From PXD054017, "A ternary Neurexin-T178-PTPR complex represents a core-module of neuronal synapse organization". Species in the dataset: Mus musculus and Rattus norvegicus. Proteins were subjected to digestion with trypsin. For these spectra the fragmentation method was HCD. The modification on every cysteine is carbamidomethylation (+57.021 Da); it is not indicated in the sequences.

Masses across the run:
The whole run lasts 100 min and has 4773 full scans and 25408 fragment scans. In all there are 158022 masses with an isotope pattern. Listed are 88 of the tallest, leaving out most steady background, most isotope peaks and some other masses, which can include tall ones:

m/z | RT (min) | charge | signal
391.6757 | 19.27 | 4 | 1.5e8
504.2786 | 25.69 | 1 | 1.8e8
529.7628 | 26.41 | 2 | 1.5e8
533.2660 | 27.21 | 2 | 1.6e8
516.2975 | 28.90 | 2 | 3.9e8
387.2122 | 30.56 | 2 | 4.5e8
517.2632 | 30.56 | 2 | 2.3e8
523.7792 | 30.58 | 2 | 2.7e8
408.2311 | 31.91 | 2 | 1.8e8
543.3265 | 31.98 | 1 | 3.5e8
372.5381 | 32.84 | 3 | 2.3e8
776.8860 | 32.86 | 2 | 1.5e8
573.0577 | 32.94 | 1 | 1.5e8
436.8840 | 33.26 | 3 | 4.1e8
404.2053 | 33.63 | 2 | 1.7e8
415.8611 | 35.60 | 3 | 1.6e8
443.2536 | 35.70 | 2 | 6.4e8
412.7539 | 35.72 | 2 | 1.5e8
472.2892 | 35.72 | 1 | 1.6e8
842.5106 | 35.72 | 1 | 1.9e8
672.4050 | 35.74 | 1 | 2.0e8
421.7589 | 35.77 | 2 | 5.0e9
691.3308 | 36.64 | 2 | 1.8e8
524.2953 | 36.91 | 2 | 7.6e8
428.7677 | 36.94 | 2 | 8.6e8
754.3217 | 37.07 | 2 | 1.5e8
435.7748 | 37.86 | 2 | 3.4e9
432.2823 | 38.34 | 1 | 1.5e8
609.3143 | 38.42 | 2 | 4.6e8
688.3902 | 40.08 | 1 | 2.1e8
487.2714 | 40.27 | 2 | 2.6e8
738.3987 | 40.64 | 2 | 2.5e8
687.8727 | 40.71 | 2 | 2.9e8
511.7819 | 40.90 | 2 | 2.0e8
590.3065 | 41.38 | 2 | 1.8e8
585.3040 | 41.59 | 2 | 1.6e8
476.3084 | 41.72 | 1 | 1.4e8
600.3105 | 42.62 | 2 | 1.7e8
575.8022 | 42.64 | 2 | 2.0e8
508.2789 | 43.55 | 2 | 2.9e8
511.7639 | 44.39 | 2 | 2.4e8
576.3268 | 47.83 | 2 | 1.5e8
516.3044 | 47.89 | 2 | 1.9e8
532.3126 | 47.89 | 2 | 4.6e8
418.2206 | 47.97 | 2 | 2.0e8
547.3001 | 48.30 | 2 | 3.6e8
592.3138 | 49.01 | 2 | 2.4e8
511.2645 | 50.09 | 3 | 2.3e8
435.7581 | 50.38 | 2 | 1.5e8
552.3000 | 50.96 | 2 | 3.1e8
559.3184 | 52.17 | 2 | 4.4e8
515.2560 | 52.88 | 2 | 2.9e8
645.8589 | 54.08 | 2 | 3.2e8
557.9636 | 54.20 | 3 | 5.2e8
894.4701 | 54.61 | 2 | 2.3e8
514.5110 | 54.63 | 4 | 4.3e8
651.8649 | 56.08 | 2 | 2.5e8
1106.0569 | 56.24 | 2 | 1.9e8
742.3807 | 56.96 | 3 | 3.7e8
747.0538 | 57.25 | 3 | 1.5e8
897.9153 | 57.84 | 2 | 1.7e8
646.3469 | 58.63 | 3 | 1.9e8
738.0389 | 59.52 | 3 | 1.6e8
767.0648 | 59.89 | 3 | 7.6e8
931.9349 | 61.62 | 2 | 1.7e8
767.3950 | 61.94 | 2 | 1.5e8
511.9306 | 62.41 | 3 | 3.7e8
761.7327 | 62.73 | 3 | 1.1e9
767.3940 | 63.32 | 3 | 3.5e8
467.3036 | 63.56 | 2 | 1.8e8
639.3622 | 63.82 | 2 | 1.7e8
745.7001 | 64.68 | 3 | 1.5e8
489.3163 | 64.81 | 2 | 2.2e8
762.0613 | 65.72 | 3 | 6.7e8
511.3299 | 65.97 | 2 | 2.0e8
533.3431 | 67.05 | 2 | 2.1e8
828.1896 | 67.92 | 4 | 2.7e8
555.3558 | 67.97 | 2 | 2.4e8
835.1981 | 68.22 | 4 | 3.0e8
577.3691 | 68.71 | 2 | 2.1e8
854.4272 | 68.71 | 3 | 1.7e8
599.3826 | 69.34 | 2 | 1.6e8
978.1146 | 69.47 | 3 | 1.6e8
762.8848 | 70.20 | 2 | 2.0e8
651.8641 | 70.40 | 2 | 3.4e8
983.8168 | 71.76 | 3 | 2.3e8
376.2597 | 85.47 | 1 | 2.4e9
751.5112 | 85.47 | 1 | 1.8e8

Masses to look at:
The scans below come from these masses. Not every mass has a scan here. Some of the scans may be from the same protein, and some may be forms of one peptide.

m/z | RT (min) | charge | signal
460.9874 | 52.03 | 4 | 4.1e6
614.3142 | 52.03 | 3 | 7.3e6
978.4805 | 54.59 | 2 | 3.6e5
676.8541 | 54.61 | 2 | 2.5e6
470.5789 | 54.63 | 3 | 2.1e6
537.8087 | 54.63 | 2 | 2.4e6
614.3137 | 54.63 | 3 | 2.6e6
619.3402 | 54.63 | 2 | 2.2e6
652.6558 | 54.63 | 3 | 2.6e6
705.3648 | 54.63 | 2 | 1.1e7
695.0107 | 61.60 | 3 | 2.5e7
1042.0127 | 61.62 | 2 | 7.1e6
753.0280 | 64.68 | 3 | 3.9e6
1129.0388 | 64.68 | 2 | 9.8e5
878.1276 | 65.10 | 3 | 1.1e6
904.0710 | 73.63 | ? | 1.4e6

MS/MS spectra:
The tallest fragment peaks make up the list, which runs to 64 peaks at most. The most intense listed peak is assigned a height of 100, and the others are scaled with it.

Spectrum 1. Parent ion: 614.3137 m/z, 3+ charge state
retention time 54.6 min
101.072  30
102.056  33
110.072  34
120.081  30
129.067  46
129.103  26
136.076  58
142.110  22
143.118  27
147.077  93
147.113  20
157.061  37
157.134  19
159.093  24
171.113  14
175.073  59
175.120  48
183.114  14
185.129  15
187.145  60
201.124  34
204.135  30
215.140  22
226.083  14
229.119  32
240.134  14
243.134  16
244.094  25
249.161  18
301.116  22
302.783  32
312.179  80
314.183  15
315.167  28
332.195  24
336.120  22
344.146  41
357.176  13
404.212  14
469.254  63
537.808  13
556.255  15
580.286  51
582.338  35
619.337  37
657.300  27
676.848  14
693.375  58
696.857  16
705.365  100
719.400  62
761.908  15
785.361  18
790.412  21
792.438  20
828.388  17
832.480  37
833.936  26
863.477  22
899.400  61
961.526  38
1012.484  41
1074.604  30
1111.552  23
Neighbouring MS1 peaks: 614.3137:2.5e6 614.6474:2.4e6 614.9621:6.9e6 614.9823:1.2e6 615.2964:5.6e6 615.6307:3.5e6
Top hit: SSSGLGDYLELHIHQGK
Probability: 0.99
From: Neurexin-1 (Nrxn1, Q63372, Rattus norvegicus)
Explained peaks:
101.072  30 imm(Q)
102.056  33 imm(E)
110.072  34 imm(H)
120.081  30 ?
129.067  46 ?
129.103  26 y1-H2O
136.076  58 imm(Y)
142.110  22 ?
143.118  27 int GL-CO
147.077  93 a2
147.113  20 y1
157.061  37 b2-H2O
157.134  19 ?
159.093  24 ?
171.113  14 int GL
175.073  59 b2
175.120  48 ?
183.114  14 ?
185.129  15 ?
187.145  60 ?
201.124  34 ?
204.135  30 y2
215.140  22 int LE-CO
226.083  14 ?
229.119  32 ?
240.134  14 ?
243.134  16 int LE
244.094  25 b3-H2O
249.161  18 ?
301.116  22 b4-H2O
302.783  32 ?
312.179  80 ?
314.183  15 y3-H2O
315.167  28 y3-NH3
332.195  24 y3
336.120  22 int GDY
344.146  41 ?
357.176  13 ?
404.212  14 ?
469.254  63 y4
537.808  13 y9(2+)
556.255  15 ?
580.286  51 ?
582.338  35 y5
619.337  37 y10(2+)
657.300  27 ?
676.848  14 y11(2+)
693.375  58 ?
696.857  16 y12-NH3(2+)
705.365  100 y12(2+)
719.400  62 y6
761.908  15 y13(2+)
785.361  18 ?
790.412  21 y14(2+)
792.438  20 ?
828.388  17 ?
832.480  37 y7
833.936  26 y15(2+)
863.477  22 ?
899.400  61 ?
961.526  38 y8
1012.484  41 ?
1074.604  30 y9
1111.552  23 ?

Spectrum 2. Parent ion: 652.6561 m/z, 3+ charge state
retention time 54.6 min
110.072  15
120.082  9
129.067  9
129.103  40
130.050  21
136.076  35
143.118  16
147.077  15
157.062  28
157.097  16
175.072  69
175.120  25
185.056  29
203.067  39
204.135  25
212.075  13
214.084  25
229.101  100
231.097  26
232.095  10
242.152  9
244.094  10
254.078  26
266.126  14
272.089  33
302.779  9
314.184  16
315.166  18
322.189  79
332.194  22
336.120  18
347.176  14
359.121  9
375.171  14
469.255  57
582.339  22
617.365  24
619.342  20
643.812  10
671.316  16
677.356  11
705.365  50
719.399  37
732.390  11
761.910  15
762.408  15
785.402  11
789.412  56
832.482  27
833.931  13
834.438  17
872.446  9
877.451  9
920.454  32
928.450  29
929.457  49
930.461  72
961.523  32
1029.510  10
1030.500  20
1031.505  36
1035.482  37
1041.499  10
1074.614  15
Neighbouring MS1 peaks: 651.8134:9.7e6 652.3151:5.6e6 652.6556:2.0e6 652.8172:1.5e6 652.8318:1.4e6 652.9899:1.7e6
Compared with scan 1, this peptide measures about 115.03 Da heavier. The two peak together, so the shorter may have broken off the longer in the ion source. The peaks in common include scan 1's y6, y7, y8, y9, y10(2+), y12(2+), y13(2+) and y15(2+).
Top hit: DSSSGLGDYLELHIHQGK
Probability: 0.99
From: Neurexin-1 (Nrxn1, Q63372, Rattus norvegicus)
Explained peaks:
110.072  15 imm(H)
120.082  9 ?
129.067  9 ?
129.103  40 y1-H2O
130.050  21 ?
136.076  35 imm(Y)
143.118  16 ?
147.077  15 ?
157.062  28 ?
157.097  16 ?
175.072  69 a2
175.120  25 ?
185.056  29 b2-H2O
203.067  39 b2
204.135  25 y2
212.075  13 ?
214.084  25 int SSG-H2O
229.101  100 ?
231.097  26 ?
232.095  10 int SSG
242.152  9 ?
244.094  10 ?
254.078  26 ?
266.126  14 ?
272.089  33 b3-H2O
302.779  9 ?
314.184  16 y3-H2O
315.166  18 y3-NH3
322.189  79 ?
332.194  22 y3
336.120  18 int GDY
347.176  14 ?
359.121  9 b4-H2O
375.171  14 ?
469.255  57 y4
582.339  22 y5
617.365  24 ?
619.342  20 y10(2+)
643.812  10 ?
671.316  16 ?
677.356  11 ?
705.365  50 y12(2+)
719.399  37 y6
732.390  11 ?
761.910  15 y13(2+)
762.408  15 y13(2+) isotope
785.402  11 ?
789.412  56 ?
832.482  27 y7
833.931  13 y15(2+)
834.438  17 y15(2+) isotope
872.446  9 ?
877.451  9 y16(2+)
920.454  32 ?
928.450  29 ?
929.457  49 ?
930.461  72 ?
961.523  32 y8
1029.510  10 ?
1030.500  20 ?
1031.505  36 ?
1035.482  37 ?
1041.499  10 ?
1074.614  15 y9

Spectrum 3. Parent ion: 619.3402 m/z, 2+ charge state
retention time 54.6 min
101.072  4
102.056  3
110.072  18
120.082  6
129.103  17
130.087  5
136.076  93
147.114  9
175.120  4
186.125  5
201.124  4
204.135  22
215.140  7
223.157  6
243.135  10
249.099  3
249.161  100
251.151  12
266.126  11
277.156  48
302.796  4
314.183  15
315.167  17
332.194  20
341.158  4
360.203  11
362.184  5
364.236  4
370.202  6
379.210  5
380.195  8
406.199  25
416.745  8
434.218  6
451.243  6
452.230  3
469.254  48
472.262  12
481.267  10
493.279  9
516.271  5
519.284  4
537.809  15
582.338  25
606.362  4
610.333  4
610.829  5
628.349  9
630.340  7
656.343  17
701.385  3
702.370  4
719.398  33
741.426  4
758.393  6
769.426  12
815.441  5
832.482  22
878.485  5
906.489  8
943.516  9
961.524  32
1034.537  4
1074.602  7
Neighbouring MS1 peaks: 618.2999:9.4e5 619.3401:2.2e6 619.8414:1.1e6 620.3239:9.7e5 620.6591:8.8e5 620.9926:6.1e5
Against scan 1, this peptide measures about 603.25 Da lighter. The two peak together, so the shorter may have broken off the longer in the ion source. Recurring here: scan 1's y3, y4, y5, y6, y7, y8, y9 and y9(2+).
Top hit: YLELHIHQGK
Probability: 0.99
From: Neurexin-1 (Nrxn1, Q63372, Rattus norvegicus)
Explained peaks:
101.072  4 imm(Q)
102.056  3 imm(E)
110.072  18 imm(H)
120.082  6 ?
129.103  17 y1-H2O
130.087  5 y1-NH3
136.076  93 imm(Y)
147.114  9 y1
175.120  4 ?
186.125  5 y2-H2O
201.124  4 ?
204.135  22 y2
215.140  7 int LE-CO
223.157  6 int LH-CO
243.135  10 int LE
249.099  3 ?
249.161  100 a2
251.151  12 int LH
266.126  11 int HQ
277.156  48 b2
302.796  4 ?
314.183  15 y3-H2O
315.167  17 y3-NH3
332.194  20 y3
341.158  4 ?
360.203  11 y6(2+)
362.184  5 int ELH-H2O
364.236  4 int LHI
370.202  6 ?
379.210  5 int IHQ
380.195  8 int ELH
406.199  25 b3
416.745  8 y7(2+)
434.218  6 ?
451.243  6 y4-H2O
452.230  3 y4-NH3
469.254  48 y4
472.262  12 y8-H2O(2+)
481.267  10 y8(2+)
493.279  9 int LELH
516.271  5 int HIHQ
519.284  4 b4
537.809  15 y9(2+)
582.338  25 y5
606.362  4 ?
610.333  4 prec-H2O(2+)
610.829  5 prec-NH3(2+)
628.349  9 a5
630.340  7 ?
656.343  17 b5
701.385  3 ?
702.370  4 y6-NH3
719.398  33 y6
741.426  4 ?
758.393  6 ?
769.426  12 b6
815.441  5 ?
832.482  22 y7
878.485  5 ?
906.489  8 b7
943.516  9 y8-H2O
961.524  32 y8
1034.537  4 b8
1074.602  7 y9

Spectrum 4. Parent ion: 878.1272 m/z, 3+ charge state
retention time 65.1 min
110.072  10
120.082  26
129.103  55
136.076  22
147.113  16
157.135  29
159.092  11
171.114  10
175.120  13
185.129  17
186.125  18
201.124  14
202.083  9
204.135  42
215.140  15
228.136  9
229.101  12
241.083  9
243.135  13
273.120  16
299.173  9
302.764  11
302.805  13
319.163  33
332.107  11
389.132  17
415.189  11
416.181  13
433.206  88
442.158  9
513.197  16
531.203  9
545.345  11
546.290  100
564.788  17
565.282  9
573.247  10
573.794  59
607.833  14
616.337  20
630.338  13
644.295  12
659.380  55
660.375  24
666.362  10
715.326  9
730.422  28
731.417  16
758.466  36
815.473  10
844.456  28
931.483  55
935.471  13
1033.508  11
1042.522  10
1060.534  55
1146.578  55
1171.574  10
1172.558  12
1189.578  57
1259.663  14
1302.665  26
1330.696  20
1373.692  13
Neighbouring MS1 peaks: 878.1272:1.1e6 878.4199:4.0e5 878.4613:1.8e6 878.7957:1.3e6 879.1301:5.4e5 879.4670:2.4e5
Top hit: IGVKFNVGTDDIAIEESNAIINDGK
Probability: 0.99
From: Neurexin-1 (Nrxn1, Q63372, Rattus norvegicus)
Explained peaks:
110.072  10 ?
120.082  26 imm(F)
129.103  55 y1-H2O
136.076  22 ?
147.113  16 y1
157.135  29 int IA-CO
159.092  11 ?
171.114  10 b2
175.120  13 ?
185.129  17 int IA
186.125  18 y2-H2O
201.124  14 ?
202.083  9 int SN
204.135  42 y2
215.140  15 int IE-CO
228.136  9 int IN
229.101  12 ?
241.083  9 ?
243.135  13 int IE
273.120  16 int SNA
299.173  9 int NAI
302.764  11 ?
302.805  13 ?
319.163  33 y3
332.107  11 int TDD
389.132  17 int GTDD
415.189  11 y4-H2O
416.181  13 y4-NH3
433.206  88 y4
442.158  9 ?
513.197  16 ?
531.203  9 ?
545.345  11 b5
546.290  100 y5
564.788  17 b11-H2O(2+)
565.282  9 b11-NH3(2+)
573.247  10 ?
573.794  59 b11(2+)
607.833  14 ?
616.337  20 ?
630.338  13 b12(2+)
644.295  12 ?
659.380  55 b6
660.375  24 ?
666.362  10 ?
715.326  9 ?
730.422  28 y7
731.417  16 ?
758.466  36 b7
815.473  10 b8
844.456  28 y8
931.483  55 y9
935.471  13 ?
1033.508  11 ?
1042.522  10 y10-H2O
1060.534  55 y10
1146.578  55 b11
1171.574  10 y11-H2O
1172.558  12 y11-NH3
1189.578  57 y11
1259.663  14 b12
1302.665  26 y12
1330.696  20 b13
1373.692  13 y13

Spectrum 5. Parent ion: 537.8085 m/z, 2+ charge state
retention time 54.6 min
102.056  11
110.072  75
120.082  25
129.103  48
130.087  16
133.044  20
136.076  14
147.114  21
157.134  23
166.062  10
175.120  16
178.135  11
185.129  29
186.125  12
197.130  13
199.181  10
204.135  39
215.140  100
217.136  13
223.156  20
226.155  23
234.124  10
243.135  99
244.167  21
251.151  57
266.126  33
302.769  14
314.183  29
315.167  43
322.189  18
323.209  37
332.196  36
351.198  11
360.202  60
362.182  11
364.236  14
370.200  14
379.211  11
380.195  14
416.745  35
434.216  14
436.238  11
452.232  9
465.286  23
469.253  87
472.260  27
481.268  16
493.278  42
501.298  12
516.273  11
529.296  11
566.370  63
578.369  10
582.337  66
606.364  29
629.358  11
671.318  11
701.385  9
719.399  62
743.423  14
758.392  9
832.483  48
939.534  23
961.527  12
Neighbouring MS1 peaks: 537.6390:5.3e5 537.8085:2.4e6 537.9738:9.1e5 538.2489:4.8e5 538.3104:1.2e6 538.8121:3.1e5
Relative to scan 3, this peptide measures about 163.06 Da lighter. Shared peaks include that scan's y4, y5, y6, y6(2+), y7, y7(2+), y8 and y8(2+). Shifted by that mass: that scan's b3 to 243.14 (b2 here), b5 to 493.28 (b4 here), b6 to 606.36 (b5 here), b7 to 743.42 (b6 here).
Top hit: LELHIHQGK
Probability: 0.99
From: Neurexin-1 (Nrxn1, Q63372, Rattus norvegicus)
Explained peaks:
102.056  11 imm(E)
110.072  75 imm(H)
120.082  25 ?
129.103  48 y1-H2O
130.087  16 y1-NH3
133.044  20 ?
136.076  14 ?
147.114  21 y1
157.134  23 ?
166.062  10 ?
175.120  16 ?
178.135  11 ?
185.129  29 ?
186.125  12 y2-H2O
197.130  13 ?
199.181  10 ?
204.135  39 y2
215.140  100 a2
217.136  13 ?
223.156  20 int LH-CO
226.155  23 ?
234.124  10 ?
243.135  99 b2
244.167  21 ?
251.151  57 int LH
266.126  33 int HQ
302.769  14 ?
314.183  29 y3-H2O
315.167  43 y3-NH3
322.189  18 ?
323.209  37 ?
332.196  36 y3
351.198  11 ?
360.202  60 y6(2+)
362.182  11 int ELH-H2O
364.236  14 int LHI
370.200  14 ?
379.211  11 int IHQ
380.195  14 int ELH
416.745  35 y7(2+)
434.216  14 ?
436.238  11 ?
452.232  9 y4-NH3
465.286  23 a4
469.253  87 y4
472.260  27 y8-H2O(2+)
481.268  16 y8(2+)
493.278  42 b4
501.298  12 int LHIH
516.273  11 int HIHQ
529.296  11 prec-NH3(2+)
566.370  63 ?
578.369  10 a5
582.337  66 y5
606.364  29 b5
629.358  11 ?
671.318  11 ?
701.385  9 ?
719.399  62 y6
743.423  14 b6
758.392  9 ?
832.483  48 y7
939.534  23 ?
961.527  12 y8

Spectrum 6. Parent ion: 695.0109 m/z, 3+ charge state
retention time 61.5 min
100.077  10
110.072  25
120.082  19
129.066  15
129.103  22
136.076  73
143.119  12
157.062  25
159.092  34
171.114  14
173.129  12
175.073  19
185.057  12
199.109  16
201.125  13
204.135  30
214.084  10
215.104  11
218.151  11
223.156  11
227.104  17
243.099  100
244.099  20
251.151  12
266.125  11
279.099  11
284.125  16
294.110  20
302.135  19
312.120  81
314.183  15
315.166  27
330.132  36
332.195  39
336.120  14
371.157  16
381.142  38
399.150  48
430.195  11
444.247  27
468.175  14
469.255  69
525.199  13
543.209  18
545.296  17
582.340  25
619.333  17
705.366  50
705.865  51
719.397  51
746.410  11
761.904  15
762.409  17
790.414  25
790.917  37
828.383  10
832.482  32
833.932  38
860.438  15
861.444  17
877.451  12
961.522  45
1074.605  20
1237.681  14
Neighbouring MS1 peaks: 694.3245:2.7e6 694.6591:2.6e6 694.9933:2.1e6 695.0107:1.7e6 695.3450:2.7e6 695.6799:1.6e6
Against scan 2, this peptide measures about 127.06 Da heavier. The peaks in common include scan 2's y7, y8, y9, y10(2+), y12(2+), y13(2+), y15(2+) and y16(2+). Moved by the same mass: that scan's b2 to 330.13 (b3 here).
Top hit: (fo)-VDSSSGLGDYLELHIHQGK
Probability: 0.85
From: Neurexin-1 (Nrxn1, Q63372, Rattus norvegicus)
Explained peaks:
100.077  10 a1
110.072  25 imm(H)
120.082  19 ?
129.066  15 ?
129.103  22 y1-H2O
136.076  73 imm(Y)
143.119  12 int GL-CO
157.062  25 int SS-H2O
159.092  34 ?
171.114  14 int GL
173.129  12 ?
175.073  19 int SS
185.057  12 ?
199.109  16 ?
201.125  13 ?
204.135  30 y2
214.084  10 ?
215.104  11 a2
218.151  11 ?
223.156  11 int LH-CO
227.104  17 ?
243.099  100 b2
244.099  20 ?
251.151  12 int LH
266.125  11 int HQ
279.099  11 int DY
284.125  16 ?
294.110  20 ?
302.135  19 a3
312.120  81 b3-H2O
314.183  15 y3-H2O
315.166  27 y3-NH3
330.132  36 b3
332.195  39 y3
336.120  14 int GDY
371.157  16 ?
381.142  38 ?
399.150  48 b4-H2O
430.195  11 ?
444.247  27 ?
468.175  14 ?
469.255  69 y4
525.199  13 ?
543.209  18 b6-H2O
545.296  17 ?
582.340  25 y5
619.333  17 y10(2+)
705.366  50 y12(2+)
705.865  51 y12(2+) isotope
719.397  51 y6
746.410  11 ?
761.904  15 y13(2+)
762.409  17 y13(2+) isotope
790.414  25 y14(2+)
790.917  37 y14(2+) isotope
828.383  10 ?
832.482  32 y7
833.932  38 y15(2+)
860.438  15 ?
861.444  17 ?
877.451  12 y16(2+)
961.522  45 y8
1074.605  20 y9
1237.681  14 y10

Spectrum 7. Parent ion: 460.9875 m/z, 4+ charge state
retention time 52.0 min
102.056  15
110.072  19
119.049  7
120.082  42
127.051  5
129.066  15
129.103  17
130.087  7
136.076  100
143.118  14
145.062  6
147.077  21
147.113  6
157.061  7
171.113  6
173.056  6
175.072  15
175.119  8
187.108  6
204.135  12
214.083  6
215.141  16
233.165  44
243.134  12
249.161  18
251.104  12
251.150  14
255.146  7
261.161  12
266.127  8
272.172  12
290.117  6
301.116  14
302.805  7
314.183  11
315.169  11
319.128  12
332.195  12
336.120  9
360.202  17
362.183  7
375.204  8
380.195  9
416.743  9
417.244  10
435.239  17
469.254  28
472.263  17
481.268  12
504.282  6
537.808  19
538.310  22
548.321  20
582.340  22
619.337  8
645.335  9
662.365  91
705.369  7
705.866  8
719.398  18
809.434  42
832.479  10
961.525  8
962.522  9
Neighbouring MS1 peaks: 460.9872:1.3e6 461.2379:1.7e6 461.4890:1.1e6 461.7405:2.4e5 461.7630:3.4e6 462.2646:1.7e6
Same neutral mass as scan 1, at another charge, but 3 min earlier. Recurring here: scan 1's y4, y5, y6, y7, y8, y9(2+), y10(2+) and y12(2+).
Top hit: SSSGLGDYLELHIHQGK
Probability: 0.99
From: Neurexin-1 (Nrxn1, Q63372, Rattus norvegicus)
Explained peaks:
102.056  15 imm(E)
110.072  19 imm(H)
119.049  7 ?
120.082  42 ?
127.051  5 int SG-H2O
129.066  15 ?
129.103  17 y1-H2O
130.087  7 y1-NH3
136.076  100 imm(Y)
143.118  14 int GL-CO
145.062  6 int SG
147.077  21 a2
147.113  6 y1
157.061  7 b2-H2O
171.113  6 int GL
173.056  6 int GD
175.072  15 b2
175.119  8 ?
187.108  6 y2-NH3
204.135  12 y2
214.083  6 ?
215.141  16 int LE-CO
233.165  44 ?
243.134  12 int LE
249.161  18 ?
251.104  12 ?
251.150  14 int LH
255.146  7 ?
261.161  12 ?
266.127  8 int HQ
272.172  12 ?
290.117  6 ?
301.116  14 b4-H2O
302.805  7 ?
314.183  11 y3-H2O
315.169  11 y3-NH3
319.128  12 b4
332.195  12 y3
336.120  9 int GDY
360.202  17 y6(2+)
362.183  7 int ELH-H2O
375.204  8 ?
380.195  9 int ELH
416.743  9 y7(2+)
417.244  10 ?
435.239  17 ?
469.254  28 y4
472.263  17 y8-H2O(2+)
481.268  12 y8(2+)
504.282  6 ?
537.808  19 y9(2+)
538.310  22 y9(2+) isotope
548.321  20 ?
582.340  22 y5
619.337  8 y10(2+)
645.335  9 ?
662.365  91 ?
705.369  7 y12(2+)
705.866  8 y12(2+) isotope
719.398  18 y6
809.434  42 ?
832.479  10 y7
961.525  8 y8
962.522  9 y8 isotope

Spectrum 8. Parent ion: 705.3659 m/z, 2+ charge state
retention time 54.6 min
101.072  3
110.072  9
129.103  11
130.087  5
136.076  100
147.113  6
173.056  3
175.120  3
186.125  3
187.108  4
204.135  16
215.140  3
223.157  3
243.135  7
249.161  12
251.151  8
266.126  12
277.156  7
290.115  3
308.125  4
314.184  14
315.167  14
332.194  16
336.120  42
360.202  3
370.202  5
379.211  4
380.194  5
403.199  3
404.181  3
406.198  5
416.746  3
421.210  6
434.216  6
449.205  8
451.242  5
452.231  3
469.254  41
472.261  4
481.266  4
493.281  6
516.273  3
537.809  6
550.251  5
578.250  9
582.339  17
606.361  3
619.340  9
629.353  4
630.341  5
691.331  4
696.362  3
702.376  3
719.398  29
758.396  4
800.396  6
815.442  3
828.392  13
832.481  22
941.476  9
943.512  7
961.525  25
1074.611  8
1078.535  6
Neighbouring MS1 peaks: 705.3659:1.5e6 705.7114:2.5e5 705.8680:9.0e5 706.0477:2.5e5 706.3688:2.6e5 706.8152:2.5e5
Relative to scan 3, this peptide measures about 172.05 Da heavier. The two peak together, so the shorter may have broken off the longer in the ion source. Shared peaks include scan 3's y6, y6(2+), y7, y7(2+), y8, y8(2+), y9 and y9(2+). Moved by the same mass: that scan's b2 to 449.21 (b4 here), b3 to 578.25 (b5 here), b4 to 691.33 (b6 here), b5 to 828.39 (b7 here), b6 to 941.48 (b8 here).
Top hit: GDYLELHIHQGK
Probability: 0.99
From: Neurexin-1 (Nrxn1, Q63372, Rattus norvegicus)
Explained peaks:
101.072  3 imm(Q)
110.072  9 imm(H)
129.103  11 y1-H2O
130.087  5 y1-NH3
136.076  100 imm(Y)
147.113  6 y1
173.056  3 b2
175.120  3 ?
186.125  3 y2-H2O
187.108  4 y2-NH3
204.135  16 y2
215.140  3 int LE-CO
223.157  3 int LH-CO
243.135  7 int LE
249.161  12 int YL-CO
251.151  8 int LH
266.126  12 int HQ
277.156  7 int YL
290.115  3 ?
308.125  4 a3
314.184  14 y3-H2O
315.167  14 y3-NH3
332.194  16 y3
336.120  42 b3
360.202  3 y6(2+)
370.202  5 ?
379.211  4 int IHQ
380.194  5 int ELH
403.199  3 ?
404.181  3 ?
406.198  5 int YLE
416.746  3 y7(2+)
421.210  6 a4
434.216  6 ?
449.205  8 b4
451.242  5 y4-H2O
452.231  3 y4-NH3
469.254  41 y4
472.261  4 y8-H2O(2+)
481.266  4 y8(2+)
493.281  6 int LELH
516.273  3 int HIHQ
537.809  6 y9(2+)
550.251  5 a5
578.250  9 b5
582.339  17 y5
606.361  3 ?
619.340  9 y10(2+)
629.353  4 ?
630.341  5 ?
691.331  4 b6
696.362  3 prec-H2O(2+)
702.376  3 y6-NH3
719.398  29 y6
758.396  4 ?
800.396  6 a7
815.442  3 ?
828.392  13 b7
832.481  22 y7
941.476  9 b8
943.512  7 y8-H2O
961.525  25 y8
1074.611  8 y9
1078.535  6 b9

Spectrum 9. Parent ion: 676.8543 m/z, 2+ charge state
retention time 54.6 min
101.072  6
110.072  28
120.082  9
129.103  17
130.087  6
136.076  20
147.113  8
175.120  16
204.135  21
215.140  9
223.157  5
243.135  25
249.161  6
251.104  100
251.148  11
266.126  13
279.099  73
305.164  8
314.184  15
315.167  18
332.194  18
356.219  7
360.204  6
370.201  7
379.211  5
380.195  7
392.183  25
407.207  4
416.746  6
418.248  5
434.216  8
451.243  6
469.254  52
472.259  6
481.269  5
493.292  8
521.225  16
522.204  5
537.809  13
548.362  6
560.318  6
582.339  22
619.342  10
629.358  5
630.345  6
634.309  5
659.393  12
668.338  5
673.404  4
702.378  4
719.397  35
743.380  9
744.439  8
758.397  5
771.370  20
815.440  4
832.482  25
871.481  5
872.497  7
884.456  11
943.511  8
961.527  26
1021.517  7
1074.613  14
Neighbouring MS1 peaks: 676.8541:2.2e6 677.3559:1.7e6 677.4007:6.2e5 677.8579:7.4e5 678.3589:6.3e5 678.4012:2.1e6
Compared with scan 8, this peptide measures about 57.02 Da lighter. The two peak together, so the shorter may have broken off the longer in the ion source. Recurring here: that scan's y6(2+), y7, y7(2+), y8, y8(2+), y9, y9(2+) and y10(2+). Shifted by that mass: scan 8's b3 to 279.10 (b2 here), b4 to 392.18 (b3 here), b5 to 521.23 (b4 here), b6 to 634.31 (b5 here), b7 to 771.37 (b6 here).
Top hit: DYLELHIHQGK
Probability: 0.99
From: Neurexin-1 (Nrxn1, Q63372, Rattus norvegicus)
Explained peaks:
101.072  6 imm(Q)
110.072  28 imm(H)
120.082  9 ?
129.103  17 y1-H2O
130.087  6 y1-NH3
136.076  20 imm(Y)
147.113  8 y1
175.120  16 ?
204.135  21 y2
215.140  9 int LE-CO
223.157  5 ?
243.135  25 int LE
249.161  6 ?
251.104  100 a2
251.148  11 ?
266.126  13 int HQ
279.099  73 b2
305.164  8 ?
314.184  15 y3-H2O
315.167  18 y3-NH3
332.194  18 y3
356.219  7 int LEL
360.204  6 y6(2+)
370.201  7 ?
379.211  5 int IHQ
380.195  7 int ELH
392.183  25 b3
407.207  4 ?
416.746  6 y7(2+)
418.248  5 ?
434.216  8 ?
451.243  6 y4-H2O
469.254  52 y4
472.259  6 y8-H2O(2+)
481.269  5 y8(2+)
493.292  8 ?
521.225  16 b4
522.204  5 ?
537.809  13 y9(2+)
548.362  6 ?
560.318  6 ?
582.339  22 y5
619.342  10 y10(2+)
629.358  5 ?
630.345  6 ?
634.309  5 b5
659.393  12 ?
668.338  5 prec-NH3(2+)
673.404  4 ?
702.378  4 y6-NH3
719.397  35 y6
743.380  9 a6
744.439  8 ?
758.397  5 ?
771.370  20 b6
815.440  4 ?
832.482  25 y7
871.481  5 ?
872.497  7 ?
884.456  11 b7
943.511  8 y8-H2O
961.527  26 y8
1021.517  7 b8
1074.613  14 y9

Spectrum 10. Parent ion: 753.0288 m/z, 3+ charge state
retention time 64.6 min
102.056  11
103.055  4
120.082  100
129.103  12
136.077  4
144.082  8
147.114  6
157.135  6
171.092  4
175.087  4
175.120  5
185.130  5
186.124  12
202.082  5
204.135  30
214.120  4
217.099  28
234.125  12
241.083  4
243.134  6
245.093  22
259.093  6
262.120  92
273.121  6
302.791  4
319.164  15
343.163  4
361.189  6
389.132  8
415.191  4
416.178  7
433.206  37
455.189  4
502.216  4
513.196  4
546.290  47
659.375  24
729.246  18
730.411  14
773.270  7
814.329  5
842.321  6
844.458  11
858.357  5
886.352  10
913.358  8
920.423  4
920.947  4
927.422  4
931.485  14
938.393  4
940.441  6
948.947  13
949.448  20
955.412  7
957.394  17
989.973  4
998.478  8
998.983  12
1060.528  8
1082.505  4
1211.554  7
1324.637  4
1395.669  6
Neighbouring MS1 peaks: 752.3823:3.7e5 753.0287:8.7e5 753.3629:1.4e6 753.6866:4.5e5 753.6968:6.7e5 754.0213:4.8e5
Against scan 4, the neutral mass is about 375.30 Da lighter. Recurring here: scan 4's y2, y3, y4, y5, y7, y8, y9 and y10.
Top hit: FNVGTDDIAIEESNAIINDGK with a sodium ion in place of a proton (+21.982 Da) (unlocalised)
Probability: 0.90
From: Neurexin-1 (Nrxn1, Q63372, Rattus norvegicus)
Explained peaks:
102.056  11 imm(E)
103.055  4 ?
120.082  100 imm(F)
129.103  12 y1-H2O
136.077  4 ?
144.082  8 ?
147.114  6 y1
157.135  6 int IA-CO
171.092  4 ?
175.087  4 ?
175.120  5 ?
185.130  5 int IA
186.124  12 y2-H2O
202.082  5 int SN
204.135  30 y2
214.120  4 int NV
217.099  28 ?
234.125  12 a2
241.083  4 ?
243.134  6 ?
245.093  22 b2-NH3
259.093  6 ?
262.120  92 b2
273.121  6 int SNA
302.791  4 ?
319.164  15 y3
343.163  4 int IND
361.189  6 b3
389.132  8 int GTDD
415.191  4 y4-H2O
416.178  7 y4-NH3
433.206  37 y4
455.189  4 ?
502.216  4 ?
513.196  4 ?
546.290  47 y5
659.375  24 y6
729.246  18 ?
730.411  14 y7
773.270  7 ?
814.329  5 ?
842.321  6 ?
844.458  11 y8
858.357  5 ?
886.352  10 ?
913.358  8 ?
920.423  4 ?
920.947  4 ?
927.422  4 ?
931.485  14 y9
938.393  4 ?
940.441  6 y18-NH3(2+)
948.947  13 y18(2+)
949.448  20 y18(2+) isotope
955.412  7 ?
957.394  17 ?
989.973  4 y19-NH3(2+)
998.478  8 y19(2+)
998.983  12 y19(2+) isotope
1060.528  8 y10
1082.505  4 ?
1211.554  7 y11
1324.637  4 y12
1395.669  6 y13

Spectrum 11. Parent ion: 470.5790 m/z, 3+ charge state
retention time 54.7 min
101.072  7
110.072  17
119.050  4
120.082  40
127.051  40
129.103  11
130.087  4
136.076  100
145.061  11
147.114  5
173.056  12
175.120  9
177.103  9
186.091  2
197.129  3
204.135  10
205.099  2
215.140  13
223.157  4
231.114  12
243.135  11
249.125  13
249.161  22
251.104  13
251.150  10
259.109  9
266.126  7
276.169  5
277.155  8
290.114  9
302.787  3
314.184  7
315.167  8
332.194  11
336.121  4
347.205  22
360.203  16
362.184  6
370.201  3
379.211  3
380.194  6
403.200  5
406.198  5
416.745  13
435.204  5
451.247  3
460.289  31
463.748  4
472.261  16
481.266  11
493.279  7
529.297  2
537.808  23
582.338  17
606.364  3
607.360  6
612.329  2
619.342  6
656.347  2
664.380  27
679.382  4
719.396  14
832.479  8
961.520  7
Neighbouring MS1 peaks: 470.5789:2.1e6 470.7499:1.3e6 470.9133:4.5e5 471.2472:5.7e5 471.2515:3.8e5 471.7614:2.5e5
Same neutral mass as scan 8, at another charge and at about the same time. The peaks in common include that scan's y6, y6(2+), y7, y7(2+), y8, y8(2+), y9(2+) and y10(2+).
Top hit: GDYLELHIHQGK
Probability: 0.99
From: Neurexin-1 (Nrxn1, Q63372, Rattus norvegicus)
Explained peaks:
101.072  7 imm(Q)
110.072  17 imm(H)
119.050  4 ?
120.082  40 ?
127.051  40 ?
129.103  11 y1-H2O
130.087  4 y1-NH3
136.076  100 imm(Y)
145.061  11 a2
147.114  5 y1
173.056  12 b2
175.120  9 ?
177.103  9 ?
186.091  2 ?
197.129  3 ?
204.135  10 y2
205.099  2 ?
215.140  13 int LE-CO
223.157  4 int LH-CO
231.114  12 ?
243.135  11 int LE
249.125  13 ?
249.161  22 int YL-CO
251.104  13 ?
251.150  10 int LH
259.109  9 ?
266.126  7 int HQ
276.169  5 ?
277.155  8 int YL
290.114  9 ?
302.787  3 ?
314.184  7 y3-H2O
315.167  8 y3-NH3
332.194  11 y3
336.121  4 b3
347.205  22 ?
360.203  16 y6(2+)
362.184  6 int ELH-H2O
370.201  3 ?
379.211  3 int IHQ
380.194  6 int ELH
403.200  5 ?
406.198  5 int YLE
416.745  13 y7(2+)
435.204  5 ?
451.247  3 ?
460.289  31 ?
463.748  4 ?
472.261  16 y8-H2O(2+)
481.266  11 y8(2+)
493.279  7 int LELH
529.297  2 y9-NH3(2+)
537.808  23 y9(2+)
582.338  17 y5
606.364  3 ?
607.360  6 ?
612.329  2 ?
619.342  6 y10(2+)
656.347  2 ?
664.380  27 ?
679.382  4 ?
719.396  14 y6
832.479  8 y7
961.520  7 y8

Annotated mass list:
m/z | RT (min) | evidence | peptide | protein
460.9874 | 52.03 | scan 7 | SSSGLGDYLELHIHQGK | Nrxn1
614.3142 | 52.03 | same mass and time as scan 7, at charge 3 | SSSGLGDYLELHIHQGK | Nrxn1
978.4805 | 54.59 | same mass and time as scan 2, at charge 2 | DSSSGLGDYLELHIHQGK | Nrxn1
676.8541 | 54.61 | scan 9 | DYLELHIHQGK | Nrxn1
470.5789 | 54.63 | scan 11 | GDYLELHIHQGK | Nrxn1
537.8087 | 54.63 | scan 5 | LELHIHQGK | Nrxn1
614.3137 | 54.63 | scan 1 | SSSGLGDYLELHIHQGK | Nrxn1
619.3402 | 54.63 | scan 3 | YLELHIHQGK | Nrxn1
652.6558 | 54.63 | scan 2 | DSSSGLGDYLELHIHQGK | Nrxn1
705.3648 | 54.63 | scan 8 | GDYLELHIHQGK | Nrxn1
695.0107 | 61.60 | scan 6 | (fo)-VDSSSGLGDYLELHIHQGK | Nrxn1
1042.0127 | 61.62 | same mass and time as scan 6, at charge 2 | (fo)-VDSSSGLGDYLELHIHQGK | Nrxn1
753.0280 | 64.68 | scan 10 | FNVGTDDIAIEESNAIINDGK and a sodium ion in place of a proton (+21.982 Da), position not fixed by the fragments | Nrxn1
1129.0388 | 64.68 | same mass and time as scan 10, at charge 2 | FNVGTDDIAIEESNAIINDGK + a sodium ion in place of a proton (+21.982 Da) (site open) | Nrxn1
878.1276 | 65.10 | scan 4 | IGVKFNVGTDDIAIEESNAIINDGK | Nrxn1
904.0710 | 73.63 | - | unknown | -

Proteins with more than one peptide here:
- Scans 1, 2, 3, 4, 5, 6, 7, 8, 9, 10 and 11: 9 peptides of Neurexin-1 (Nrxn1, Q63372, Rattus norvegicus). These scans cover residues 1191-1234 of its 1530 residues.